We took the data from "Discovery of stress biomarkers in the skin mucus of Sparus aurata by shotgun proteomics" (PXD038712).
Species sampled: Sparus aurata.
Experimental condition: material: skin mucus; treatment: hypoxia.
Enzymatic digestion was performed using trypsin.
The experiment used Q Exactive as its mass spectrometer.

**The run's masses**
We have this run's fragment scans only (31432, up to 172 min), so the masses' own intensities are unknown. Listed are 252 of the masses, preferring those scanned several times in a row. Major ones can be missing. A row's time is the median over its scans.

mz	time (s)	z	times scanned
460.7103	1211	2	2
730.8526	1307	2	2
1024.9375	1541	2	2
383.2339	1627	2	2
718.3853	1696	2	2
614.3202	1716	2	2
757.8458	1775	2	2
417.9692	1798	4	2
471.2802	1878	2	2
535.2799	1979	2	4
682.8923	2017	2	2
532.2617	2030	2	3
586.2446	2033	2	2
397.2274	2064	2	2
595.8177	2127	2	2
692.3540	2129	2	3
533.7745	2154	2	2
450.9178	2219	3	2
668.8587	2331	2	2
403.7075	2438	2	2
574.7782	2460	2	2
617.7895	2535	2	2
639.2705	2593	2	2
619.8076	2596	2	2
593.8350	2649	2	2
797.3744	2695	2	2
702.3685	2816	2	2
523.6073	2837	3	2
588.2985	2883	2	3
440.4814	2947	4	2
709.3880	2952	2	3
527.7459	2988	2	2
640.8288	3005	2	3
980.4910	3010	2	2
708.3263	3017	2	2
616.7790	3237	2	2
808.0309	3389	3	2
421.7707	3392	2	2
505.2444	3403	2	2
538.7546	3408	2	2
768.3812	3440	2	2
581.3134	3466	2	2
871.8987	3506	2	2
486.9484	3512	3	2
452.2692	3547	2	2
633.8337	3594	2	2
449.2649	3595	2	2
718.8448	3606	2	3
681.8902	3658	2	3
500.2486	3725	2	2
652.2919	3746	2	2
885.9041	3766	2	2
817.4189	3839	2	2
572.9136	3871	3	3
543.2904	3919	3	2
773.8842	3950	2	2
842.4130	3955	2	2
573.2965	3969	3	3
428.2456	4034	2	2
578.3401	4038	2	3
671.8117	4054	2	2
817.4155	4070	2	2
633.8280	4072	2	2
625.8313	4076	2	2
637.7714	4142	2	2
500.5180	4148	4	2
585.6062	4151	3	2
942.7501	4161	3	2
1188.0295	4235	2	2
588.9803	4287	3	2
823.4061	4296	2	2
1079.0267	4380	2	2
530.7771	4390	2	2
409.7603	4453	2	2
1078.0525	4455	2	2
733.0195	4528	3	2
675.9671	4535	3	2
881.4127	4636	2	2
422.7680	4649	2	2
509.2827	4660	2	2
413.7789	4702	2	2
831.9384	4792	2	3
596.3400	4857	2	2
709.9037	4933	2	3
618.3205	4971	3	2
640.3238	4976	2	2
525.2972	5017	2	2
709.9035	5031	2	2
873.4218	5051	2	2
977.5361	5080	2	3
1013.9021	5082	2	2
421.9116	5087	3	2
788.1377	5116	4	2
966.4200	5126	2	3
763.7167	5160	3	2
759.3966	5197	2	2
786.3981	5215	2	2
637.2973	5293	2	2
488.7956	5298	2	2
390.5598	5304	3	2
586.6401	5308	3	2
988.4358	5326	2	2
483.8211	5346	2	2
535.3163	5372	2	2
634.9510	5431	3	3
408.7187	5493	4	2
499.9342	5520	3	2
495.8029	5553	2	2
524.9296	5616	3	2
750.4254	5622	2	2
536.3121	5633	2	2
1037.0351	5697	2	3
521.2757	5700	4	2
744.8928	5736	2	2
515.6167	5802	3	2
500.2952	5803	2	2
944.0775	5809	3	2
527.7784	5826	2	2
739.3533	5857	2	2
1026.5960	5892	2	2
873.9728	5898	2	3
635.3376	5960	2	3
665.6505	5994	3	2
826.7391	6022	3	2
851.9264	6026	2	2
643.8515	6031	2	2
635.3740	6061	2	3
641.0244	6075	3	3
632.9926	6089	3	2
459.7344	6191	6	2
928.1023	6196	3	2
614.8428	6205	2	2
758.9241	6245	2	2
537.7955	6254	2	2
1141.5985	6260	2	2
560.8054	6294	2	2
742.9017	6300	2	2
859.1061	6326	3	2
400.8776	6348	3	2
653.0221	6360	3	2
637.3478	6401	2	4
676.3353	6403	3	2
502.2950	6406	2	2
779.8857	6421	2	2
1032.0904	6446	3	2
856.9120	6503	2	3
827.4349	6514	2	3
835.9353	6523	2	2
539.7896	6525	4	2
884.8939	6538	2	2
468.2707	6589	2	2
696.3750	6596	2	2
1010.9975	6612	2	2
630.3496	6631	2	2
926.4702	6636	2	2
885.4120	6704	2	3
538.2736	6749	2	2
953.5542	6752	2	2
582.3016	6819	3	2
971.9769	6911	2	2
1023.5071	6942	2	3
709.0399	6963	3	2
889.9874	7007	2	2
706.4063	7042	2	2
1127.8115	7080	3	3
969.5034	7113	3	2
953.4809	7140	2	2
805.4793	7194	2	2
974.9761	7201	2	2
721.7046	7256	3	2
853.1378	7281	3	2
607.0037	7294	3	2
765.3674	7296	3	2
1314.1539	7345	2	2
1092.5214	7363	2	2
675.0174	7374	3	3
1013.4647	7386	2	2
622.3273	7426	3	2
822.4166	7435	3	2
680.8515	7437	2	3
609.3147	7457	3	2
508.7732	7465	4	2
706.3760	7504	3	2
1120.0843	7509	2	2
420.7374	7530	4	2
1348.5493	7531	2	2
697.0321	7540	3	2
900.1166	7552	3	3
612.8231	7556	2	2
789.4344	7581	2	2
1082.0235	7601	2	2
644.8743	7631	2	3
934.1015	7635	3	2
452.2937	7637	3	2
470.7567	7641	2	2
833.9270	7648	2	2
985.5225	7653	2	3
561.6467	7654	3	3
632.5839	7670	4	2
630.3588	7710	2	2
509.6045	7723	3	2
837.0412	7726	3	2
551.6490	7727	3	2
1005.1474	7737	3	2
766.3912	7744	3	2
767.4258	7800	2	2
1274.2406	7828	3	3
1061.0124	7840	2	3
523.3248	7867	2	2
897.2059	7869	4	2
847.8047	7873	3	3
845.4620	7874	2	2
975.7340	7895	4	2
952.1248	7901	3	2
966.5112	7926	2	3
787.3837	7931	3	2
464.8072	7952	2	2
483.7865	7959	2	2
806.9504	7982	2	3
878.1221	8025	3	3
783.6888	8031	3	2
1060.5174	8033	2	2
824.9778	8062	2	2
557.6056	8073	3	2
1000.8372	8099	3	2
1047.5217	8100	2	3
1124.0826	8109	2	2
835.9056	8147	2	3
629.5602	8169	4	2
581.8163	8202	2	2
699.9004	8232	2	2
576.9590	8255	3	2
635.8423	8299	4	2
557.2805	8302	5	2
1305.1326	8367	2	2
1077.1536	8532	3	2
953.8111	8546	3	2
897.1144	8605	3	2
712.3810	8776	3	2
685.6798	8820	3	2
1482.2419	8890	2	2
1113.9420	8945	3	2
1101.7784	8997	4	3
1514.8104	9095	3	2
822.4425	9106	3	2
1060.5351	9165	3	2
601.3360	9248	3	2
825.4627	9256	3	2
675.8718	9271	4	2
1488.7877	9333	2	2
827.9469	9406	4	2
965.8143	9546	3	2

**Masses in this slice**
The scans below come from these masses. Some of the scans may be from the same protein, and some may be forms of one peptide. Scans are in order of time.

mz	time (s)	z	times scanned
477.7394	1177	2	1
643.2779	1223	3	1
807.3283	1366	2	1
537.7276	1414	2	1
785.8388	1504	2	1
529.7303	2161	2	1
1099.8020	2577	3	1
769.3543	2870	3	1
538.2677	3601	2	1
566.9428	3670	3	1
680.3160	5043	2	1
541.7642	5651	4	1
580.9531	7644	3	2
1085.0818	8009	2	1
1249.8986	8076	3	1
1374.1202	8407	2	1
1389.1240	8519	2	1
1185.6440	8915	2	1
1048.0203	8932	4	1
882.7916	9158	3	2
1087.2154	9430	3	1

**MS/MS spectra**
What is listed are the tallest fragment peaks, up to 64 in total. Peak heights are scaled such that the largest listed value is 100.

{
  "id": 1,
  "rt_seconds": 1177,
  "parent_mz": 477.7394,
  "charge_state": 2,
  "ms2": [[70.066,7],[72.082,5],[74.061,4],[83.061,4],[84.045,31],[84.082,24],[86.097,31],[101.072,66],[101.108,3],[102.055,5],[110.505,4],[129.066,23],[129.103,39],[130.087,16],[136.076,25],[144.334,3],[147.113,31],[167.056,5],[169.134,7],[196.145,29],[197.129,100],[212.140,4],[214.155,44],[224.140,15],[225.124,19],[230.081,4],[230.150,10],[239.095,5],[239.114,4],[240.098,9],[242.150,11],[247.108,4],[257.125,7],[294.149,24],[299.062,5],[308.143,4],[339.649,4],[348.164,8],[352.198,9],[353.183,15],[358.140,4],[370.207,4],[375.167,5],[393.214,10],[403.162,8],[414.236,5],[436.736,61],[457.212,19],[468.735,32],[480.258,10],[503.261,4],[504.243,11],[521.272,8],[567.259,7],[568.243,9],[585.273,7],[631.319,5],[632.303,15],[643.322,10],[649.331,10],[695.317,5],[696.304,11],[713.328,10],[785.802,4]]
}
Identified fragments: y1 +K at 147.113, y2 +M(ox) at 294.149, y3 +Y at 457.212, y4 +Q at 585.273, y5 +Q at 713.328, b2 +QI at 242.150, b3 +Q at 370.207, y1-H2O at 129.103, y1-NH3 at 130.087, y2-CH4SO at 230.150, y3-CH4SO at 393.214, y4-CH4SO at 521.272, y4-H2O at 567.259, y4-NH3 at 568.243, y5-CH4SO at 649.331, y5-NH3 at 696.304, b2-H2O at 224.140, b2-NH3 at 225.124, b3-H2O at 352.198, b3-NH3 at 353.183, b4-H2O at 480.258, b5-H2O at 643.322, a1 at 101.072, a2 at 214.155, parent-H2O 2+ at 468.735, int QQ at 257.125, imm Q-NH3 at 84.045, imm K-NH3 at 84.082, imm L/I at 86.097, imm K at 101.108, imm Y at 136.076
Shortlist:
1) QIQQYM(ox)K, 99%
From: Heat shock protein 4b (HSPA4, A0A671WZR4)

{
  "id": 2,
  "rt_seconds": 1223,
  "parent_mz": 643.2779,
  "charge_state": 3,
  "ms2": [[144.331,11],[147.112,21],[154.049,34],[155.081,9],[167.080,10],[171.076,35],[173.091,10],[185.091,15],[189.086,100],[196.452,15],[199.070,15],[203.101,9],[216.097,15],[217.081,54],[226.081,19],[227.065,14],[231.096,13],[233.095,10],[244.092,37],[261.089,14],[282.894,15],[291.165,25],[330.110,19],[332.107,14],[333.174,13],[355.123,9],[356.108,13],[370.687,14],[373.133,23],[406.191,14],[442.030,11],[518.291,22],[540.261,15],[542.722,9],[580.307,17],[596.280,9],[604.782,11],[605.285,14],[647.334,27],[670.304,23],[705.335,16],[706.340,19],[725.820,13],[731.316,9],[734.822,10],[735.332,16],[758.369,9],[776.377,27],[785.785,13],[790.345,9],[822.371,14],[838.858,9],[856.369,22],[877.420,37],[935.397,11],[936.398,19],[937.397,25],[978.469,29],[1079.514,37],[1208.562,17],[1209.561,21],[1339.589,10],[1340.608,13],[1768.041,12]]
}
Identified fragments: y1 +K at 147.112, y3 +GE at 333.174, y5 +GK at 518.291, y6 +E at 647.334, y7 +E at 776.377, y8 +T at 877.420, y9 +T at 978.469, y10 +T at 1079.514, y10 2+ at 540.261, y11 +E at 1208.562, y11 2+ at 604.782, y12 +M at 1339.589, y12 2+ at 670.304, y13 2+ +E at 734.822, y15 2+ +NE at 856.369, b2 +SE at 217.081, y7-H2O at 758.369, y13-H2O 2+ at 725.820, y14-H2O 2+ at 790.345, b2-H2O at 199.070, a2 at 189.086, int TT-H2O at 185.091, int TT at 203.101, int EN-CO at 216.097, int EN-H2O at 226.081, int ET at 231.096, int EM-CO at 233.095, int EN at 244.092, int EM at 261.089, int ENE-H2O at 355.123, int ENE at 373.133, y11 2+ 13C at 605.285, y11 13C at 1209.561
Shortlist:
1) SENEEMETTTEEGKGEK, 90%
From: Heat shock protein 4b (HSPA4, A0A671WZR4)

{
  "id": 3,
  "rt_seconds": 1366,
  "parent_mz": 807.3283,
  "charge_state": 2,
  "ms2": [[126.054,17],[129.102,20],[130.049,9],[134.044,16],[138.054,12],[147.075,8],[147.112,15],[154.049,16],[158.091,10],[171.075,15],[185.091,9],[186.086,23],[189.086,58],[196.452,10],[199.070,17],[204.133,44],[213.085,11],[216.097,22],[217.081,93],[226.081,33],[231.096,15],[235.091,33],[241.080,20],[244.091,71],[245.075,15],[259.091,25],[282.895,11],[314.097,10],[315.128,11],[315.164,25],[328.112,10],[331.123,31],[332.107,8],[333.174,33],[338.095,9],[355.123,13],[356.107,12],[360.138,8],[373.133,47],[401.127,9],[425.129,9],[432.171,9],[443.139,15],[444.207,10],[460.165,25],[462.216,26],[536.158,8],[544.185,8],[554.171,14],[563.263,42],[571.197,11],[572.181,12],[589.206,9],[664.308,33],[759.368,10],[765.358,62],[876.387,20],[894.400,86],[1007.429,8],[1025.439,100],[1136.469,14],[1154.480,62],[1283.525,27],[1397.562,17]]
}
Against scan 2, this peptide measures about 314.17 Da lighter. Recurring here: scan 2's b2 and y1. Moved by the same mass: scan 2's y7 to 462.216 (y4 here), y8 to 563.263 (y5 here), y9 to 664.308 (y6 here), y10 to 765.358 (y7 here), y11 to 894.400 (y8 here).
Identified fragments: y1 +K at 147.112, y2 +G at 204.133, y3 +E at 333.174, y4 +E at 462.216, y5 +T at 563.263, y6 +T at 664.308, y7 +T at 765.358, y8 +E at 894.400, y9 +M at 1025.439, y10 +E at 1154.480, y11 +E at 1283.525, y12 +N at 1397.562, b2 +SE at 217.081, b3 +N at 331.123, b4 +E at 460.165, b5 +E at 589.206, y1-H2O at 129.102, y3-H2O at 315.164, y4-H2O at 444.207, y8-H2O at 876.387, y9-H2O at 1007.429, y10-H2O at 1136.469, b2-H2O at 199.070, b3-NH3 at 314.097, b4-NH3 at 443.139, b5-H2O at 571.197, b5-NH3 at 572.181, a2 at 189.086, a4 at 432.171, int ET-H2O at 213.085, int EN-CO at 216.097, int EN-H2O at 226.081, int ET at 231.096, int EE-H2O at 241.080, int EN at 244.091, int EE at 259.091, int ENE-H2O at 355.123, int TEE at 360.138, int ENE at 373.133
Shortlist:
1) SENEEMETTTEEGK, 99%
From: Heat shock protein 4b (HSPA4, A0A671WZR4)

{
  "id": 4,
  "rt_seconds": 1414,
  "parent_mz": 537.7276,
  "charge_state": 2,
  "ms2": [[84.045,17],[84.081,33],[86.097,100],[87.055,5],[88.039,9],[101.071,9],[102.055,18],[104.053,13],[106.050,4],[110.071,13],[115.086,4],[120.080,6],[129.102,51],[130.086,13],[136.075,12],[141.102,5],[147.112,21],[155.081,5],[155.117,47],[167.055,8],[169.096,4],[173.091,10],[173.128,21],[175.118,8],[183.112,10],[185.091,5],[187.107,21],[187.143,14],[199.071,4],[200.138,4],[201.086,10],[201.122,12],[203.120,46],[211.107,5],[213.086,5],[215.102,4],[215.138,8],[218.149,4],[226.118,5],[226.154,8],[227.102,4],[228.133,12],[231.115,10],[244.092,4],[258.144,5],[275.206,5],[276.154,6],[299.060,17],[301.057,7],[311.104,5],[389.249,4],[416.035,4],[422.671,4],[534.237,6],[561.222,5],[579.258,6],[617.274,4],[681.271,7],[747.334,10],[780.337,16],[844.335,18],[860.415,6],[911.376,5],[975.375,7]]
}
Identified fragments: y1 +K at 147.112, y2 +E at 276.154, y4 +EE at 534.237, y5 +M(ox) at 681.271, y6 +Y at 844.335, y6 2+ at 422.671, y7 +M at 975.375, b2 +VM at 231.115, y1-H2O at 129.102, y1-NH3 at 130.086, y2-H2O at 258.144, y5-CH4SO at 617.274, y6-CH4SO at 780.337, y7-CH4SO at 911.376, a2 at 203.120, imm E-H2O at 84.045, imm K-NH3 at 84.081, imm E at 102.055, imm M at 104.053, imm Y at 136.075
Shortlist:
1) VMYM(ox)EEEK, 99%
From: Heat shock protein 4b (HSPA4, A0A671WZR4)

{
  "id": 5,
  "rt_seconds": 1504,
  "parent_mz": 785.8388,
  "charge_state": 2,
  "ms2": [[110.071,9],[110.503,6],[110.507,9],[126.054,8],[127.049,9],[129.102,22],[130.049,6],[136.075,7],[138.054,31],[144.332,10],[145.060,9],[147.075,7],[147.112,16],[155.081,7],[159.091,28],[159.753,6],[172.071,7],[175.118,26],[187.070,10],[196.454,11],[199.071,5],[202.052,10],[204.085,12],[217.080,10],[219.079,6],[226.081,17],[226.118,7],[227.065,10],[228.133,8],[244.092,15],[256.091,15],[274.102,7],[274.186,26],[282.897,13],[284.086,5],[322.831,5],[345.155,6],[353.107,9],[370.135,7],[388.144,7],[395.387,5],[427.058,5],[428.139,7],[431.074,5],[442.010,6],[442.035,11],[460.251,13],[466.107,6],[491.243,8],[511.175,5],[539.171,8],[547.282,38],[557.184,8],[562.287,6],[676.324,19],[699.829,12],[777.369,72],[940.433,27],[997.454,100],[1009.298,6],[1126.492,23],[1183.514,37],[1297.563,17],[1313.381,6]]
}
Identified fragments: y1 +R at 175.118, y2 +V at 274.186, y4 +GE at 460.251, y5 +S at 547.282, y6 +E at 676.324, y7 +T at 777.369, y8 +Y at 940.433, y9 +G at 997.454, y10 +E at 1126.492, y11 +G at 1183.514, y12 +N at 1297.563, b2 +GS at 145.060, b3 +E at 274.102, b4 +N at 388.144, b2-H2O at 127.049, b3-H2O at 256.091, b4-H2O at 370.135, b5-NH3 at 428.139, b6-NH3 at 557.184, int NG at 172.071, int GE at 187.070, int SE-H2O at 199.071, int SE at 217.080, int EN-H2O at 226.081, int EN at 244.092, imm Y at 136.075
Shortlist:
1) GSENGEGYTESGEVR, 90%
From: Proline rich coiled-coil 2B (PRRC2B, A0A671VDV1)

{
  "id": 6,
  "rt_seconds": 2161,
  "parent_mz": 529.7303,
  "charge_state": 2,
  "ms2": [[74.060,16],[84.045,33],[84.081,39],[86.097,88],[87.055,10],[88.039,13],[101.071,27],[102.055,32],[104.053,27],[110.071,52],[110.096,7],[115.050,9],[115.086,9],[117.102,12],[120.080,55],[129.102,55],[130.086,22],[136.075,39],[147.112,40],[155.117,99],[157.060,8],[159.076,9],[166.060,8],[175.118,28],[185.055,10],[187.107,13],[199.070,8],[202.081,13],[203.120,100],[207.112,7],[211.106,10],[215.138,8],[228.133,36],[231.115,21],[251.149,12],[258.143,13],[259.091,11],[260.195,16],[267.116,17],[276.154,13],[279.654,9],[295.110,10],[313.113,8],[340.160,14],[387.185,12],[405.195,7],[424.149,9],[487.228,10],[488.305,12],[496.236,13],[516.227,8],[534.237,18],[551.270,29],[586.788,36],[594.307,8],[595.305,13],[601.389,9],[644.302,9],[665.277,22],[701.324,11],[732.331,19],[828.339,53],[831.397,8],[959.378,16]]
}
Relative to scan 4, the neutral mass is about 15.99 Da lighter. The peaks in common include that scan's b2, y1, y2 and y4. Shifted by that mass: scan 4's y5 to 665.277, y6 to 828.339, y7 to 959.378.
Identified fragments: y1 +K at 147.112, y2 +E at 276.154, y3 +E at 405.195, y4 +E at 534.237, y5 +M at 665.277, y6 +Y at 828.339, y7 +M at 959.378, b2 +VM at 231.115, y1-H2O at 129.102, y1-NH3 at 130.086, y2-H2O at 258.143, y3-H2O at 387.185, y4-H2O at 516.227, a2 at 203.120, int YME at 424.149, imm E-H2O at 84.045, imm K-NH3 at 84.081, imm E at 102.055, imm M at 104.053, imm Y at 136.075
Shortlist:
1) VMYMEEEK, 99%
From: Heat shock protein 4b (HSPA4, A0A671WZR4)

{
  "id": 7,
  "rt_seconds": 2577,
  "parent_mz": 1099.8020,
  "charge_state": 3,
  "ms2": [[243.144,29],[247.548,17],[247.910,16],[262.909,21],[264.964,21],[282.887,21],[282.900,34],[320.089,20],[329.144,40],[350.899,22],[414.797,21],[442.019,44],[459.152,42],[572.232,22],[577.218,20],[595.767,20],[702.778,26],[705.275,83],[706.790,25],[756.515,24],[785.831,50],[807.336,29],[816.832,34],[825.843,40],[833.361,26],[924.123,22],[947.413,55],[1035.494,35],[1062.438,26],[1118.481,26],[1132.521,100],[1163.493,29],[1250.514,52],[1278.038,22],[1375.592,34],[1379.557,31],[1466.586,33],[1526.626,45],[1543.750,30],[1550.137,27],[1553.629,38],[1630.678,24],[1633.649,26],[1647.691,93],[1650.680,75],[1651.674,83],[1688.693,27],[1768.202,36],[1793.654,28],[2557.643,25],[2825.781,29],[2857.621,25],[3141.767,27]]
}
Identified fragments: y6 at 705.275, y7 +K at 833.361, y8 +N at 947.413, y9 +D at 1062.438, y10 +T at 1163.493, y11 +S at 1250.514, y12 +E at 1379.557, y13 +S at 1466.586, y14 +S at 1553.629, y15 +P at 1650.680, y15 2+ at 825.843, b3 +AQE at 329.144, b11 at 1132.521, b13 +EN at 1375.592, b16 +TGN at 1647.691, b22 2+ at 1118.481, y15-NH3 at 1633.649, y15-H2O 2+ at 816.832, b16-NH3 at 1630.678, int NK at 243.144, int PDMD at 459.152, y15 13C at 1651.674
Shortlist:
1) AQEETADKGTTENTGNPSSESTDNKPDMDLD, 90%
From: Heat shock protein 4b (HSPA4, A0A671WZR4)

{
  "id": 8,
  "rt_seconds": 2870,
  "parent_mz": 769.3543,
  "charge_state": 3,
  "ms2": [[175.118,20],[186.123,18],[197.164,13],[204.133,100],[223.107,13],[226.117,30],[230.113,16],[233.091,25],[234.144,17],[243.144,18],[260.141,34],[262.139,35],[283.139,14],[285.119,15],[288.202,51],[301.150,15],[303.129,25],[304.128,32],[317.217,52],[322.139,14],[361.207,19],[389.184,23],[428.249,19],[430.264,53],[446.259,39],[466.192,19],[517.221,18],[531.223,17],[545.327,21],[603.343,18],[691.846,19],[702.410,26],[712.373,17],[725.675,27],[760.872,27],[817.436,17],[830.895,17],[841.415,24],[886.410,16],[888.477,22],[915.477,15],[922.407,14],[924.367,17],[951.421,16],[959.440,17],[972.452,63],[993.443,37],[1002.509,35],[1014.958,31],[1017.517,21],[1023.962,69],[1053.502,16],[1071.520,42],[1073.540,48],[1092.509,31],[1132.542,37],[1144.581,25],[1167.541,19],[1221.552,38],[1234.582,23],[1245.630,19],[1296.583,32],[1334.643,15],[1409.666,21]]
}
Identified fragments: y2 +DK at 262.139, y3 +V at 361.207, y5 +NK at 603.343, y6 +V at 702.410, y7 +D at 817.436, y8 +A at 888.477, y9 +E at 1017.517, y10 +D at 1132.542, y11 +L at 1245.630, y12 2+ +H at 691.846, y14 2+ +YD at 830.895, y16 2+ +EQ at 959.440, y17 2+ +E at 1023.962, y18 3+ +K at 725.675, b2 +MK at 260.141, b3 +E at 389.184, b7 at 924.367, b8 2+ +H at 531.223, y15-NH3 2+ at 886.410, y17-H2O 2+ at 1014.958
Shortlist:
1) MKEEQYDHLDEADVNKVDK, 90%
From: Heat shock protein 4b (HSPA4, A0A671WZR4)
Likely co-fragmented peptide: KIENC(cam)NYAVELGK/2 at m/z 769.39, with y2 at 204.133, y3 at 317.217, y4 at 446.259, y5 at 545.327, b7 at 922.407, b8 at 993.443, y9 at 1053.502, b9 at 1092.509, y10 at 1167.541, b10 at 1221.552, y11 at 1296.583, b11 at 1334.643, y12 at 1409.666

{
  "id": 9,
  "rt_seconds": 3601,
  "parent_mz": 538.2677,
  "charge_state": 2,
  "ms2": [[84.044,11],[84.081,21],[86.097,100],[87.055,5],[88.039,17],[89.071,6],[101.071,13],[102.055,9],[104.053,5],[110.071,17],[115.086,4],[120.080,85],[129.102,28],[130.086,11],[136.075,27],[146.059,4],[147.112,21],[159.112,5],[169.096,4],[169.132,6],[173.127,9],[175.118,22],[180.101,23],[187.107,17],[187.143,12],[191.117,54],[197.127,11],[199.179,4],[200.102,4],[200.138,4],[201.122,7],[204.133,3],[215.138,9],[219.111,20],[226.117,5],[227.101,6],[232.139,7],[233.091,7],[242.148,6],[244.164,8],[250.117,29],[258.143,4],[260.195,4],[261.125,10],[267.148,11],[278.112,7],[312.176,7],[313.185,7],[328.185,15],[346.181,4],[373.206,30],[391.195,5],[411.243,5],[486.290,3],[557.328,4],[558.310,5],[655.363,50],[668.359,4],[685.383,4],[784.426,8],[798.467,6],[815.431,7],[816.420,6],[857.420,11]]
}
Identified fragments: y1 +R at 175.118, y2 +H at 312.176, y3 +V at 411.243, y4 +F at 558.310, y5 +P at 655.363, y5 2+ at 328.185, y7 +SD at 857.420, b2 +AF at 219.111, a2 at 191.117, imm D at 88.039, imm H at 110.071, imm F at 120.080
Shortlist:
1) AFSDPFVHR, 99%
From: Heat shock protein 4b (HSPA4, A0A671WZR4)

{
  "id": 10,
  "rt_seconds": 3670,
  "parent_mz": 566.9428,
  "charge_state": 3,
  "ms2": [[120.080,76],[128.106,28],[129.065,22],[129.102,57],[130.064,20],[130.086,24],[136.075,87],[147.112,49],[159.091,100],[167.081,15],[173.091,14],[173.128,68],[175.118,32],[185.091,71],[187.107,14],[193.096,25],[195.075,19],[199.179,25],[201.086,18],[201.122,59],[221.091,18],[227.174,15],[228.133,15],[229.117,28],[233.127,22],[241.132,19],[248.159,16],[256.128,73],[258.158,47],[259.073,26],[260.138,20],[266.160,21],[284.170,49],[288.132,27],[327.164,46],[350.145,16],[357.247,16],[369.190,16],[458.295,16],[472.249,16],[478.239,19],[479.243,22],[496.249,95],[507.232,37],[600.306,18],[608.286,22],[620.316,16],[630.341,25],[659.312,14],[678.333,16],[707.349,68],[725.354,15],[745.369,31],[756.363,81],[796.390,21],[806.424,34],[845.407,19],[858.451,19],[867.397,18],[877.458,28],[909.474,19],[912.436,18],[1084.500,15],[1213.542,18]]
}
Identified fragments: y1 +K at 147.112, y2 +H at 284.170, y4 +PD at 496.249, y5 +Y at 659.312, y6 +P at 756.363, y8 2+ +EQ at 507.232, y9 +A at 1084.500, y10 +E at 1213.542, b2 +VT at 201.122, y1-H2O at 129.102, y1-NH3 at 130.086, y2-H2O at 266.160, y4-H2O at 478.239, y7-NH3 at 867.397, b3-H2O at 369.190, a2 at 173.128, int PDH at 350.145, imm Y at 136.075, imm W at 159.091
Shortlist:
1) VTWVEAEQPYPDHK, 99%
From: NACHT, LRR and PYD domains-containing protein 5-like (LOC115590254, A0A671TP04)

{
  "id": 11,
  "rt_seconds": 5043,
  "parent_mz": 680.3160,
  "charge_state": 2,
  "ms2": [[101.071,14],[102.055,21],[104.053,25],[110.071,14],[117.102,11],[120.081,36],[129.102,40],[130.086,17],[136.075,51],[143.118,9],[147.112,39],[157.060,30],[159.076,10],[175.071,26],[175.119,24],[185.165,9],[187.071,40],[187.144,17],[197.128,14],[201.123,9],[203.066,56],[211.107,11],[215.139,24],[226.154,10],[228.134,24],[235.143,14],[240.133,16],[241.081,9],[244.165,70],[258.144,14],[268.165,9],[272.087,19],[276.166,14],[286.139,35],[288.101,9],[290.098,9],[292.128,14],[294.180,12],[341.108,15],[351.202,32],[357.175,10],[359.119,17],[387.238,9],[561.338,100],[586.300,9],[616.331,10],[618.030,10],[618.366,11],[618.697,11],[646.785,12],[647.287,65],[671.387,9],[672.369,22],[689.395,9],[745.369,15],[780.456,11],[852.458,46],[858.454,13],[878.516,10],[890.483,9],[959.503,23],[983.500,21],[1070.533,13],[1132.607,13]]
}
Identified fragments: y1 +K at 147.112, y2 +F at 294.180, y3 +G at 351.202, y5 +PL at 561.338, y6 +Q at 689.395, y7 +Y at 852.458, y8 +M at 983.500, y9 +S at 1070.533, b2 +SD at 203.066, b3 +S at 290.098, y1-H2O at 129.102, y1-NH3 at 130.086, y6-NH3 at 672.369, b3-H2O at 272.087, b4-H2O at 359.119, a2 at 175.071, int PLG at 268.165, int YQ at 292.128, imm Q at 101.071, imm M at 104.053, imm F at 120.081, imm Y at 136.075
Shortlist:
1) SDSSMYQPLGFK, 99%
From: NACHT, LRR and PYD domains-containing protein 5-like (LOC115590254, A0A671TP04)
Likely co-fragmented peptide: EGVITIESAVDPK/2 at m/z 679.36, with b2 at 187.071, y2 at 244.165, b3 at 286.139, y6 at 616.331, y7 at 745.369, y8 at 858.454, y9 at 959.503

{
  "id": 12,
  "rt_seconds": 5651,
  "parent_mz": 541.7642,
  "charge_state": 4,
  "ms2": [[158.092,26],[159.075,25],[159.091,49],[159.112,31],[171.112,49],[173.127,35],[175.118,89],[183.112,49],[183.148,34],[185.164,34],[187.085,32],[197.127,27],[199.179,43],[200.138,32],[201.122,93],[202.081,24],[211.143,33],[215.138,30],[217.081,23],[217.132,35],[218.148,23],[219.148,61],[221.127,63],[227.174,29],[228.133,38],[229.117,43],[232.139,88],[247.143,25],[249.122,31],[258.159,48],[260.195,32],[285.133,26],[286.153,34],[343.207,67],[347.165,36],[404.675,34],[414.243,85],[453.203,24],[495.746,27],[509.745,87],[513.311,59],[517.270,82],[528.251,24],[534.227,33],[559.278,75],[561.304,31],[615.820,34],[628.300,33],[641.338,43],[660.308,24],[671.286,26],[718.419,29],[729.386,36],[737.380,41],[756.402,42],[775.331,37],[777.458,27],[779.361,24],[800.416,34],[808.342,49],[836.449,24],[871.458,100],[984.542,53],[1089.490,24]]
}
Identified fragments: y1 +R at 175.118, y2 +G at 232.139, y3 +D at 347.165, y5 +GL at 517.270, b4 at 534.227, b5 +H at 671.286, b6 +H at 808.342, b6 2+ at 404.675, b7 2+ +P at 453.203, b8 2+ +L at 509.745, b9 2+ +V at 559.278, b10 2+ +L at 615.820, y1-NH3 at 158.092, y6-NH3 at 628.300
Shortlist:
1) DRFDHHPLVLC(cam)EQGLDGR, 99%
From: NACHT, LRR and PYD domains-containing protein 5-like (LOC115590254, A0A671TP04)

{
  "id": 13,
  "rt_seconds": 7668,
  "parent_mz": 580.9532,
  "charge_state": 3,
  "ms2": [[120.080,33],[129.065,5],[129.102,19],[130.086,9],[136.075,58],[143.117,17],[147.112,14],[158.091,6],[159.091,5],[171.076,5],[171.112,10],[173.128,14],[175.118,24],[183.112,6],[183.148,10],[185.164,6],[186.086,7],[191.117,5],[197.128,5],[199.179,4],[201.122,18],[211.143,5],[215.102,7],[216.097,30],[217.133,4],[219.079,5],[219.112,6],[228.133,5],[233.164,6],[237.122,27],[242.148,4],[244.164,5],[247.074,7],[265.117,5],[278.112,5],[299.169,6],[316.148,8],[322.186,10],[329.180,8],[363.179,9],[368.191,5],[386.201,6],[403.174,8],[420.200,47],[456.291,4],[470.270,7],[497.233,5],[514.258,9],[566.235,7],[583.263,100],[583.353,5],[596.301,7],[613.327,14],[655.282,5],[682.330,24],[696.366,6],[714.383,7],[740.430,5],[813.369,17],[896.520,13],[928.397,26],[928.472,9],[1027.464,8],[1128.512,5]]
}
Identified fragments: y1 +R at 175.118, y3 +GM at 363.179, y4 +G at 420.200, y5 +Y at 583.263, y6 +V at 682.330, y7 +M at 813.369, y8 +D at 928.397, y9 +V at 1027.464, y10 +T at 1128.512, b2 +TN at 216.097, b3 +I at 329.180, b4 +G at 386.201, b5 +Q at 514.258, b6 +V at 613.327, b9 +TVD at 928.472, y1-NH3 at 158.091, y4-NH3 at 403.174, y5-NH3 at 566.235, b4-H2O at 368.191, b5-NH3 at 497.233, b6-NH3 at 596.301, b7-H2O at 696.366, int IG-CO at 143.117, int IG at 171.112, int VT-CO at 173.128, int VT-H2O at 183.112, int GQ at 186.086, int VT at 201.122, int VD at 215.102, int DM-CO at 219.079, int NI at 228.133, int DM at 247.074, int YGG at 278.112, int IGQ at 299.169, int TVD at 316.148, imm Y at 136.075
Shortlist:
1) TNIGQVTVDMVYGGMR, 99%
From: Citrate synthase (CS, A0A0B4KJH3)

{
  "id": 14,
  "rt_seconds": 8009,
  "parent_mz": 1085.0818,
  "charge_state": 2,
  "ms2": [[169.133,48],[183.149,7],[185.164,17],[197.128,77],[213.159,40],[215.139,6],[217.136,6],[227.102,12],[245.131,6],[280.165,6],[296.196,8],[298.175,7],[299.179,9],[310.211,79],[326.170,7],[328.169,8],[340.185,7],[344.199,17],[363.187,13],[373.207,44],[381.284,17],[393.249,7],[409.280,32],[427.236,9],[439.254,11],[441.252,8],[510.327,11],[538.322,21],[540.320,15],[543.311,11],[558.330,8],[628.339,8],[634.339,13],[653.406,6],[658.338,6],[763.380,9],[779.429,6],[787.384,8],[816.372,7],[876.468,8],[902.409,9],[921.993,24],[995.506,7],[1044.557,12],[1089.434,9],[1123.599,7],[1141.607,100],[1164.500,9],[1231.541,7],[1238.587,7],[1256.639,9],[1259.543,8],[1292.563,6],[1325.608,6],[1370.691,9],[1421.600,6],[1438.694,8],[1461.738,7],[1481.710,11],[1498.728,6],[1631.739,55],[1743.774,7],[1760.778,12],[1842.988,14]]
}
Identified fragments: y3 +TDK at 363.187, y6 +TGI at 634.339, y7 +E at 763.380, y8 +L at 876.468, y10 +PA at 1044.557, y11 +P at 1141.607, y12 +D at 1256.639, y14 +QN at 1498.728, b2 +VL at 213.159, b3 +M at 344.199, b5 +LT at 558.330, y11-H2O at 1123.599, y14-NH3 at 1481.710, b5-H2O at 540.320, b6-H2O at 653.406, a2 at 185.164, int TGIT at 373.207
Shortlist:
1) VLMLTLQNDPPALETGITDK, 99%
From: a variant or close relative of non-specific serine/threonine protein kinase (oxsr1, A0A671YA20)

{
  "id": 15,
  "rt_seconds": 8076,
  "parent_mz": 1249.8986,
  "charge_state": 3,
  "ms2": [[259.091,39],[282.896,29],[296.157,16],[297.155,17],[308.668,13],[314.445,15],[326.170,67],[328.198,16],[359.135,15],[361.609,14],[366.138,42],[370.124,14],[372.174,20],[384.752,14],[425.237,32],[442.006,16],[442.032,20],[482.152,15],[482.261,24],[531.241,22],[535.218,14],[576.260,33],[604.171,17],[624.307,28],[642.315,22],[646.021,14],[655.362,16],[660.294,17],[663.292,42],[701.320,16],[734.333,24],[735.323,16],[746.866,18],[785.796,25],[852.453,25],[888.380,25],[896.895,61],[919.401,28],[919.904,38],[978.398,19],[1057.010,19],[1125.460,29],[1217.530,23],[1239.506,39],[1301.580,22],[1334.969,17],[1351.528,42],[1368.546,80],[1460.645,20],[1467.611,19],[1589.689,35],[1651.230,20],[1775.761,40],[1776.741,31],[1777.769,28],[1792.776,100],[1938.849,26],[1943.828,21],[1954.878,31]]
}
Identified fragments: y5 at 576.260, y6 +S at 663.292, y7 +A at 734.333, y9 +DE at 978.398, y10 +F at 1125.460, y11 +N at 1239.506, y12 +E at 1368.546, y13 +V at 1467.611, y16 +PDL at 1792.776, y16 2+ at 896.895, b7 at 642.315, b9 +PI at 852.453, b19 at 1954.878, y12-NH3 at 1351.528, y16-NH3 at 1775.761, y16-NH3 2+ at 888.380, b7-H2O at 624.307, b15-H2O 2+ at 746.866, b18-H2O 2+ at 919.401, b18-NH3 2+ at 919.904, int EE at 259.091, int PDL at 326.170, int VPDL at 425.237
Shortlist:
1) QAADGKAPIATVEEEDDDVPDLVENFDEASKDEAN picked at isotope +1, 90%
From: Transcription factor BTF3 (BTF3, A0A671VZR6)

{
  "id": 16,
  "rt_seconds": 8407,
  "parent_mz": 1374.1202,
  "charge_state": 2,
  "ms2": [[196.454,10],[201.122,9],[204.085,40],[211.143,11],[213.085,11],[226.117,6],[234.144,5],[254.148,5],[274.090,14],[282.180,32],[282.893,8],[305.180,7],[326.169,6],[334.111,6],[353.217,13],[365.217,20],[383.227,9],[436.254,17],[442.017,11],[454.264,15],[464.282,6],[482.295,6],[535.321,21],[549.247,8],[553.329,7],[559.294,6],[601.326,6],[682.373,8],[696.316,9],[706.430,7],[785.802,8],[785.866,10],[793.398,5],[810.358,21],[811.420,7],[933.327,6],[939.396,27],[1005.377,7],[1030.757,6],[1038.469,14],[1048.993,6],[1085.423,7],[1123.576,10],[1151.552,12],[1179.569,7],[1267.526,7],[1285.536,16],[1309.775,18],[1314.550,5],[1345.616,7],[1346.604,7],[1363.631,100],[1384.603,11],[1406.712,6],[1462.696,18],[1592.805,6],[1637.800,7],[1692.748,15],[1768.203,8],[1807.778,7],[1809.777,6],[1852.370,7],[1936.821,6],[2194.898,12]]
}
Identified fragments: y2 +SK at 234.144, y3 +A at 305.180, y5 +DE at 549.247, y6 +F at 696.316, y7 +N at 810.358, y8 +E at 939.396, y9 +V at 1038.469, y10 +L at 1151.552, y12 +PD at 1363.631, y13 +V at 1462.696, y15 +DD at 1692.748, y16 +D at 1807.778, y17 +E at 1936.821, y19 +EE at 2194.898, b3 +API at 282.180, b4 +A at 353.217, b5 +T at 454.264, b6 +V at 553.329, b7 +E at 682.373, b8 +E at 811.420, b12 at 1285.536, b13 +V at 1384.603, y12-H2O at 1345.616, y12-NH3 at 1346.604, b5-H2O at 436.254, b6-H2O at 535.321, b8-H2O at 793.398, b12-H2O at 1267.526, int TV at 201.122, int PI at 211.143, int PD at 213.085, int PDL at 326.169, int PIAT at 383.227, int PIATV at 482.295
Shortlist:
1) APIATVEEEDDDVPDLVENFDEASK, 99%
From: Transcription factor BTF3 (BTF3, A0A671VZR6)

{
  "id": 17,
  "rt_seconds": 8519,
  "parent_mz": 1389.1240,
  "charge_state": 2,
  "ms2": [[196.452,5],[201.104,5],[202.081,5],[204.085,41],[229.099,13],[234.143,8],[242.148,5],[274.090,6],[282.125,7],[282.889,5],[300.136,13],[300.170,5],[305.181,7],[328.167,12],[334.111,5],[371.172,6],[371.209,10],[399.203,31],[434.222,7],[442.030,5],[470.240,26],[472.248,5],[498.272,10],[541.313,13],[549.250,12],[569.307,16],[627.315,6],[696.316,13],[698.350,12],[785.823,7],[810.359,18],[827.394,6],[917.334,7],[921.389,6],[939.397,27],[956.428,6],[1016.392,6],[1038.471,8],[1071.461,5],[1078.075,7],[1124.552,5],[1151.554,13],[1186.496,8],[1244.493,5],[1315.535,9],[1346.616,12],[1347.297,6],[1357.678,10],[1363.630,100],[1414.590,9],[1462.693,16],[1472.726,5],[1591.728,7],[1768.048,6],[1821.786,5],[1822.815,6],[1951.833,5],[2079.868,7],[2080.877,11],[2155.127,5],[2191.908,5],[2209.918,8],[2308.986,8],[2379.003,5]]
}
Identified fragments: y2 +SK at 234.143, y3 +A at 305.181, y4 +E at 434.222, y5 +D at 549.250, y6 +F at 696.316, y7 +N at 810.359, y8 +E at 939.397, y9 +V at 1038.471, y10 +L at 1151.554, y12 +PD at 1363.630, y13 +V at 1462.693, y14 +E at 1591.728, y16 +DD at 1821.786, y18 +EE at 2079.868, y21 +AVE at 2379.003, b3 +APM at 300.136, b4 +V at 399.203, b5 +A at 470.240, b6 +V at 569.307, b7 +E at 698.350, b8 +E at 827.394, b9 +E at 956.428, b10 +D at 1071.461, b11 +D at 1186.496, b12 +E at 1315.535, b13 +V at 1414.590, y8-H2O at 921.389, y12-NH3 at 1346.616, y19-NH3 at 2191.908, b3-H2O at 282.125, a4 at 371.209, a6 at 541.313, int PM-CO at 201.104, int PM at 229.099, int PMV at 328.167, int PMVAV at 498.272, int PMVAVE at 627.315, y18 13C at 2080.877
Shortlist:
1) APMVAVEEEDDEVPDLVENFDEASK, 99%
From: a variant or close relative of Transcription factor BTF3 (BTF3, A0A671VZR6)

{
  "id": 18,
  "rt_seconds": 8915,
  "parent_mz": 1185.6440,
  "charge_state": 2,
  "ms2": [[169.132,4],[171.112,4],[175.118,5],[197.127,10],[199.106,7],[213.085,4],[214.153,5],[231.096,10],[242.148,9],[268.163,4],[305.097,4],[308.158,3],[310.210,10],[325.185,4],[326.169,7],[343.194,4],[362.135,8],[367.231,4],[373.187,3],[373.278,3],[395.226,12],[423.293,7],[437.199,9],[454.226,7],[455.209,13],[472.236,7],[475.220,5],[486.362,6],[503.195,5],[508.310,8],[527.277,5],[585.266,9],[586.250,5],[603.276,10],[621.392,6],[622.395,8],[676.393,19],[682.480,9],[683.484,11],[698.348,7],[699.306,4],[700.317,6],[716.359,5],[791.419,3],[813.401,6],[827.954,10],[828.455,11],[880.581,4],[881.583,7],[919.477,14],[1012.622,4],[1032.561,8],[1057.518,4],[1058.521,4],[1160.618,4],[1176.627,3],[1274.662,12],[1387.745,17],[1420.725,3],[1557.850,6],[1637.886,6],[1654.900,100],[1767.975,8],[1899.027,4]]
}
Identified fragments: y1 +R at 175.118, y6 at 676.393, y7 +D at 791.419, y9 +GA at 919.477, y10 +L at 1032.561, y11 +Q at 1160.618, y12 +N at 1274.662, y13 +L at 1387.745, y15 +GI at 1557.850, y16 +P at 1654.900, y16 2+ at 827.954, y17 +L at 1767.975, y18 +M at 1899.027, b2 +QL at 242.148, b3 +T at 343.194, b4 +E at 472.236, b5 +M at 603.276, b6 +L at 716.359, y16-NH3 at 1637.886, b3-H2O at 325.185, b3-NH3 at 326.169, b4-H2O at 454.226, b4-NH3 at 455.209, b5-H2O at 585.266, b5-NH3 at 586.250, b6-H2O at 698.348, a2 at 214.153, parent-H2O 2+ at 1176.627, int GI at 171.112, int TE-H2O at 213.085, int TE at 231.096, int LPG at 268.163, int TEM at 362.135, int LTEM at 475.220, y16 2+ 13C at 828.455
Shortlist:
1) QLTEMLPGILNQLGADSLTSLR, 99%
From: Transcription factor BTF3 (BTF3, A0A671VZR6)

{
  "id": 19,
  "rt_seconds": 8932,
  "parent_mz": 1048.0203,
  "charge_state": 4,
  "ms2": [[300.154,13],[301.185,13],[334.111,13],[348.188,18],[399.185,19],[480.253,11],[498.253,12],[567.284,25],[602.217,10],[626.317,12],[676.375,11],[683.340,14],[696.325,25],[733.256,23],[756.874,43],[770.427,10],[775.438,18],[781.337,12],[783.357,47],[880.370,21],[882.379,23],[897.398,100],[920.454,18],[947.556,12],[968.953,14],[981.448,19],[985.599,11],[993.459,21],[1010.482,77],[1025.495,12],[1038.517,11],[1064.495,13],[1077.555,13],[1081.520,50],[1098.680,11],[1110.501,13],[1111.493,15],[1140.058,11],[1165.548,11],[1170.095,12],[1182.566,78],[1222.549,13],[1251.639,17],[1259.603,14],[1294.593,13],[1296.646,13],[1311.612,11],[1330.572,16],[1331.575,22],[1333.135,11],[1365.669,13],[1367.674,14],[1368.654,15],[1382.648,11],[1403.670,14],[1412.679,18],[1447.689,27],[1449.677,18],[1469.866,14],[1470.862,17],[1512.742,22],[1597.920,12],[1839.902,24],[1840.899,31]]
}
Identified fragments: y4 at 480.253, y5 +S at 567.284, y6 +E at 696.325, y7 +S at 783.357, y8 +N at 897.398, y9 +L at 1010.482, y10 +A at 1081.520, y11 +T at 1182.566, y26 2+ at 1412.679, b7 at 676.375, b8 +V at 775.438, b12 at 1251.639, b12 2+ at 626.317, b13 +N at 1365.669, b13 2+ at 683.340, b14 +F at 1512.742, b14 2+ at 756.874, b23 2+ at 1259.603, b24 2+ +F at 1333.135, b27 2+ +SAA at 1447.689, y8-NH3 at 880.370, y9-NH3 at 993.459, y10-NH3 at 1064.495, y11-NH3 at 1165.548, b26-NH3 2+ at 1403.670
Shortlist:
1) AALPSHVVTM(ox)LDNFPTNLHPMSQFSAAITALNSESSFAR, 90%
From: Citrate synthase (CS, A0A0B4KJH3)

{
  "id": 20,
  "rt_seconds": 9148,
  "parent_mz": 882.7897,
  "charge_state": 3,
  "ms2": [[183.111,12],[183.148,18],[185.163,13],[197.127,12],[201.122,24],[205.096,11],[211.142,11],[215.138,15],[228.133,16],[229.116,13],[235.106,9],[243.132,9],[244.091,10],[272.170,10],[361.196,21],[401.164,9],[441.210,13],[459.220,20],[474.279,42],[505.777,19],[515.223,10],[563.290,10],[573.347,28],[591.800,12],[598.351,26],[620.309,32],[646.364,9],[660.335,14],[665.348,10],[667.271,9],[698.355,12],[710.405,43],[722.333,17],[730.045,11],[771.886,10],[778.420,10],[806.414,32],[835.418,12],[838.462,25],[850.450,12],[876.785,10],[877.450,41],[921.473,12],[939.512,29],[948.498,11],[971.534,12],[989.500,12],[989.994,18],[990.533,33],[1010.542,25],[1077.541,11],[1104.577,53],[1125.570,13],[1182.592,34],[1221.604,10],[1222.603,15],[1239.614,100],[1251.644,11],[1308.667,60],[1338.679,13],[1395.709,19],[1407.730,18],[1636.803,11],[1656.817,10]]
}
Identified fragments: y2 +WR at 361.196, y3 +L at 474.279, y4 +V at 573.347, y5 +H at 710.405, y6 +Q at 838.462, y7 +T at 939.512, y8 +A at 1010.542, y8 2+ at 505.777, y9 +D at 1125.570, y9 2+ at 563.290, y10 +G at 1182.592, y10 2+ at 591.800, y11 +G at 1239.614, y11 2+ at 620.309, y12 +V at 1338.679, y13 +G at 1395.709, y13 2+ at 698.355, y14 2+ +F at 771.886, y15 +N at 1656.817, y18 2+ +HAL at 989.500, b4 at 459.220, b7 +PLH at 806.414, b8 +A at 877.450, b9 +L at 990.533, b10 +N at 1104.577, b11 +F at 1251.644, b12 +G at 1308.667, b13 +V at 1407.730, b16 +GGD at 1636.803, y11-H2O at 1221.604, b4-H2O at 441.210, a2 at 197.127, a7 at 778.420, parent-H2O 3+ at 876.785, int PL-CO at 183.148, int FG at 205.096, int PL at 211.142, int LN at 228.133, int FS at 235.106, int GDA at 244.091, int PLHALN at 646.364, y18 2+ 13C at 989.994, y11-H2O 13C at 1222.603
Shortlist:
1) (pyro)-QLFSPLHALNFGVGGDATQHVLWR, 99%
From: Platelet-activating factor acetylhydrolase IB subunit alpha1 (PAFAH1B3, A0A671WH66)

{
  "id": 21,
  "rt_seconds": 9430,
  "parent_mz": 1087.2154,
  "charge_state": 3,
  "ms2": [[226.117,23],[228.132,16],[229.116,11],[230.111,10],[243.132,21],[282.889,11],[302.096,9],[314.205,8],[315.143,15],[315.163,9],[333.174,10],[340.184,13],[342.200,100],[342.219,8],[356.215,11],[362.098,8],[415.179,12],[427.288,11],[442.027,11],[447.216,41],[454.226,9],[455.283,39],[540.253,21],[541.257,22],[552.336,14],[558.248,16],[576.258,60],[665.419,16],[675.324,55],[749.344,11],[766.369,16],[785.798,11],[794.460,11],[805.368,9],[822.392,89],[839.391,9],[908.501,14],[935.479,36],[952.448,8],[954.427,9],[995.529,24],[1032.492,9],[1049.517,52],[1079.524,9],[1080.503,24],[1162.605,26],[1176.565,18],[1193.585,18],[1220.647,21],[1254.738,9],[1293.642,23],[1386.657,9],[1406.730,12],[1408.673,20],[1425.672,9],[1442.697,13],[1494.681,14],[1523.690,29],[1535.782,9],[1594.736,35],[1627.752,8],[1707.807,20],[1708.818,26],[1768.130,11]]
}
Identified fragments: y3 +EGK at 333.174, y4 +N at 447.216, y5 +E at 576.258, y6 +V at 675.324, y7 +F at 822.392, y8 +L at 935.479, y9 +N at 1049.517, y10 +L at 1162.605, y11 +M at 1293.642, y12 +D at 1408.673, y13 +D at 1523.690, y14 +A at 1594.736, y15 +L at 1707.807, b3 +VLE at 342.200, b4 +L at 455.283, b5 +P at 552.336, b6 +I at 665.419, b7 +E at 794.460, b8 +N at 908.501, b9 +S at 995.529, b11 +PQ at 1220.647, y3-H2O at 315.163, y5-H2O at 558.248, y7-NH3 at 805.368, y9-NH3 at 1032.492, a3 at 314.205, a4 at 427.288, int PQ at 226.117, int LN at 228.132, int VE at 229.116, int LE at 243.132, int ADD at 302.096, int ELP at 340.184, int LEL at 356.215, int DDM at 362.098, int LADD at 415.179, int PIEN at 454.226, int PIENS at 541.257, y15 13C at 1708.818
Shortlist:
1) VLELPIENSPQW(ox)QLADDMLNLFVENEGK picked at isotope +2, 70%
2) VLELPIENSP(ox)QWQLADDMLNLFVENEGK picked at isotope +2, 25%
The site of the modification is ambiguous.
From: Heat shock protein 4b (HSPA4, A0A671WZR4)

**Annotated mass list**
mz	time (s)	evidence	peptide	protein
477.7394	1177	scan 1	QIQQYM(ox)K	HSPA4
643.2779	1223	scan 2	SENEEMETTTEEGKGEK	HSPA4
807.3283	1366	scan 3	SENEEMETTTEEGK	HSPA4
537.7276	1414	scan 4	VMYM(ox)EEEK	HSPA4
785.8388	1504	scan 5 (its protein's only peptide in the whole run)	GSENGEGYTESGEVR	PRRC2B (rests on one peptide)
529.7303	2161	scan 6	VMYMEEEK	HSPA4
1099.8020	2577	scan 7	AQEETADKGTTENTGNPSSESTDNKPDMDLD	HSPA4
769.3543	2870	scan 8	MKEEQYDHLDEADVNKVDK	HSPA4
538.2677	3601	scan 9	AFSDPFVHR	HSPA4
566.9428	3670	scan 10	VTWVEAEQPYPDHK	NACHT, LRR and PYD domains-containing protein 5-like (A0A671TP04)
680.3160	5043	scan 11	SDSSMYQPLGFK	NACHT, LRR and PYD domains-containing protein 5-like (A0A671TP04)
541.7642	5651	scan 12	DRFDHHPLVLC(cam)EQGLDGR	NACHT, LRR and PYD domains-containing protein 5-like (A0A671TP04)
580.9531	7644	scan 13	TNIGQVTVDMVYGGMR	Citrate synthase (A0A0B4KJH3)
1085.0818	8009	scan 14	VLMLTLQNDPPALETGITDK	a variant or close relative of oxsr1
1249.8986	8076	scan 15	QAADGKAPIATVEEEDDDVPDLVENFDEASKDEAN picked at isotope +1	BTF3
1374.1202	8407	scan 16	APIATVEEEDDDVPDLVENFDEASK	BTF3
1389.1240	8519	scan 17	APMVAVEEEDDEVPDLVENFDEASK	a variant or close relative of BTF3
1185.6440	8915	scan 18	QLTEMLPGILNQLGADSLTSLR	BTF3
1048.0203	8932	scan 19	AALPSHVVTM(ox)LDNFPTNLHPMSQFSAAITALNSESSFAR	Citrate synthase (A0A0B4KJH3)
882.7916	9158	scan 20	(pyro)-QLFSPLHALNFGVGGDATQHVLWR	PAFAH1B3
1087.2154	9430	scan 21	VLELPIENSPQW(ox)QLADDMLNLFVENEGK picked at isotope +2 (site uncertain)	HSPA4

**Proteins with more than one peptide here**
- Scans 1, 2, 3, 4, 6, 7, 8, 9 and 21: 8 peptides of Heat shock protein 4b (HSPA4, A0A671WZR4). These scans cover residues 74-82, 103-110, 551-567, 584-611, 713-719, 726-744 and 819-849 of its 849 residues.
- Scans 10, 11 and 12: 3 peptides of NACHT, LRR and PYD domains-containing protein 5-like (LOC115590254, A0A671TP04). These scans cover residues 99-110 and 885-916 of its 1038 residues.
- Scans 13 and 19: 2 peptides of Citrate synthase (CS, A0A0B4KJH3). These scans cover residues 61-76 and 148-186 of its 469 residues.
- Scans 15, 16, 17 and 18: 4 peptides of Transcription factor BTF3 (BTF3, A0A671VZR6) or of its close relatives.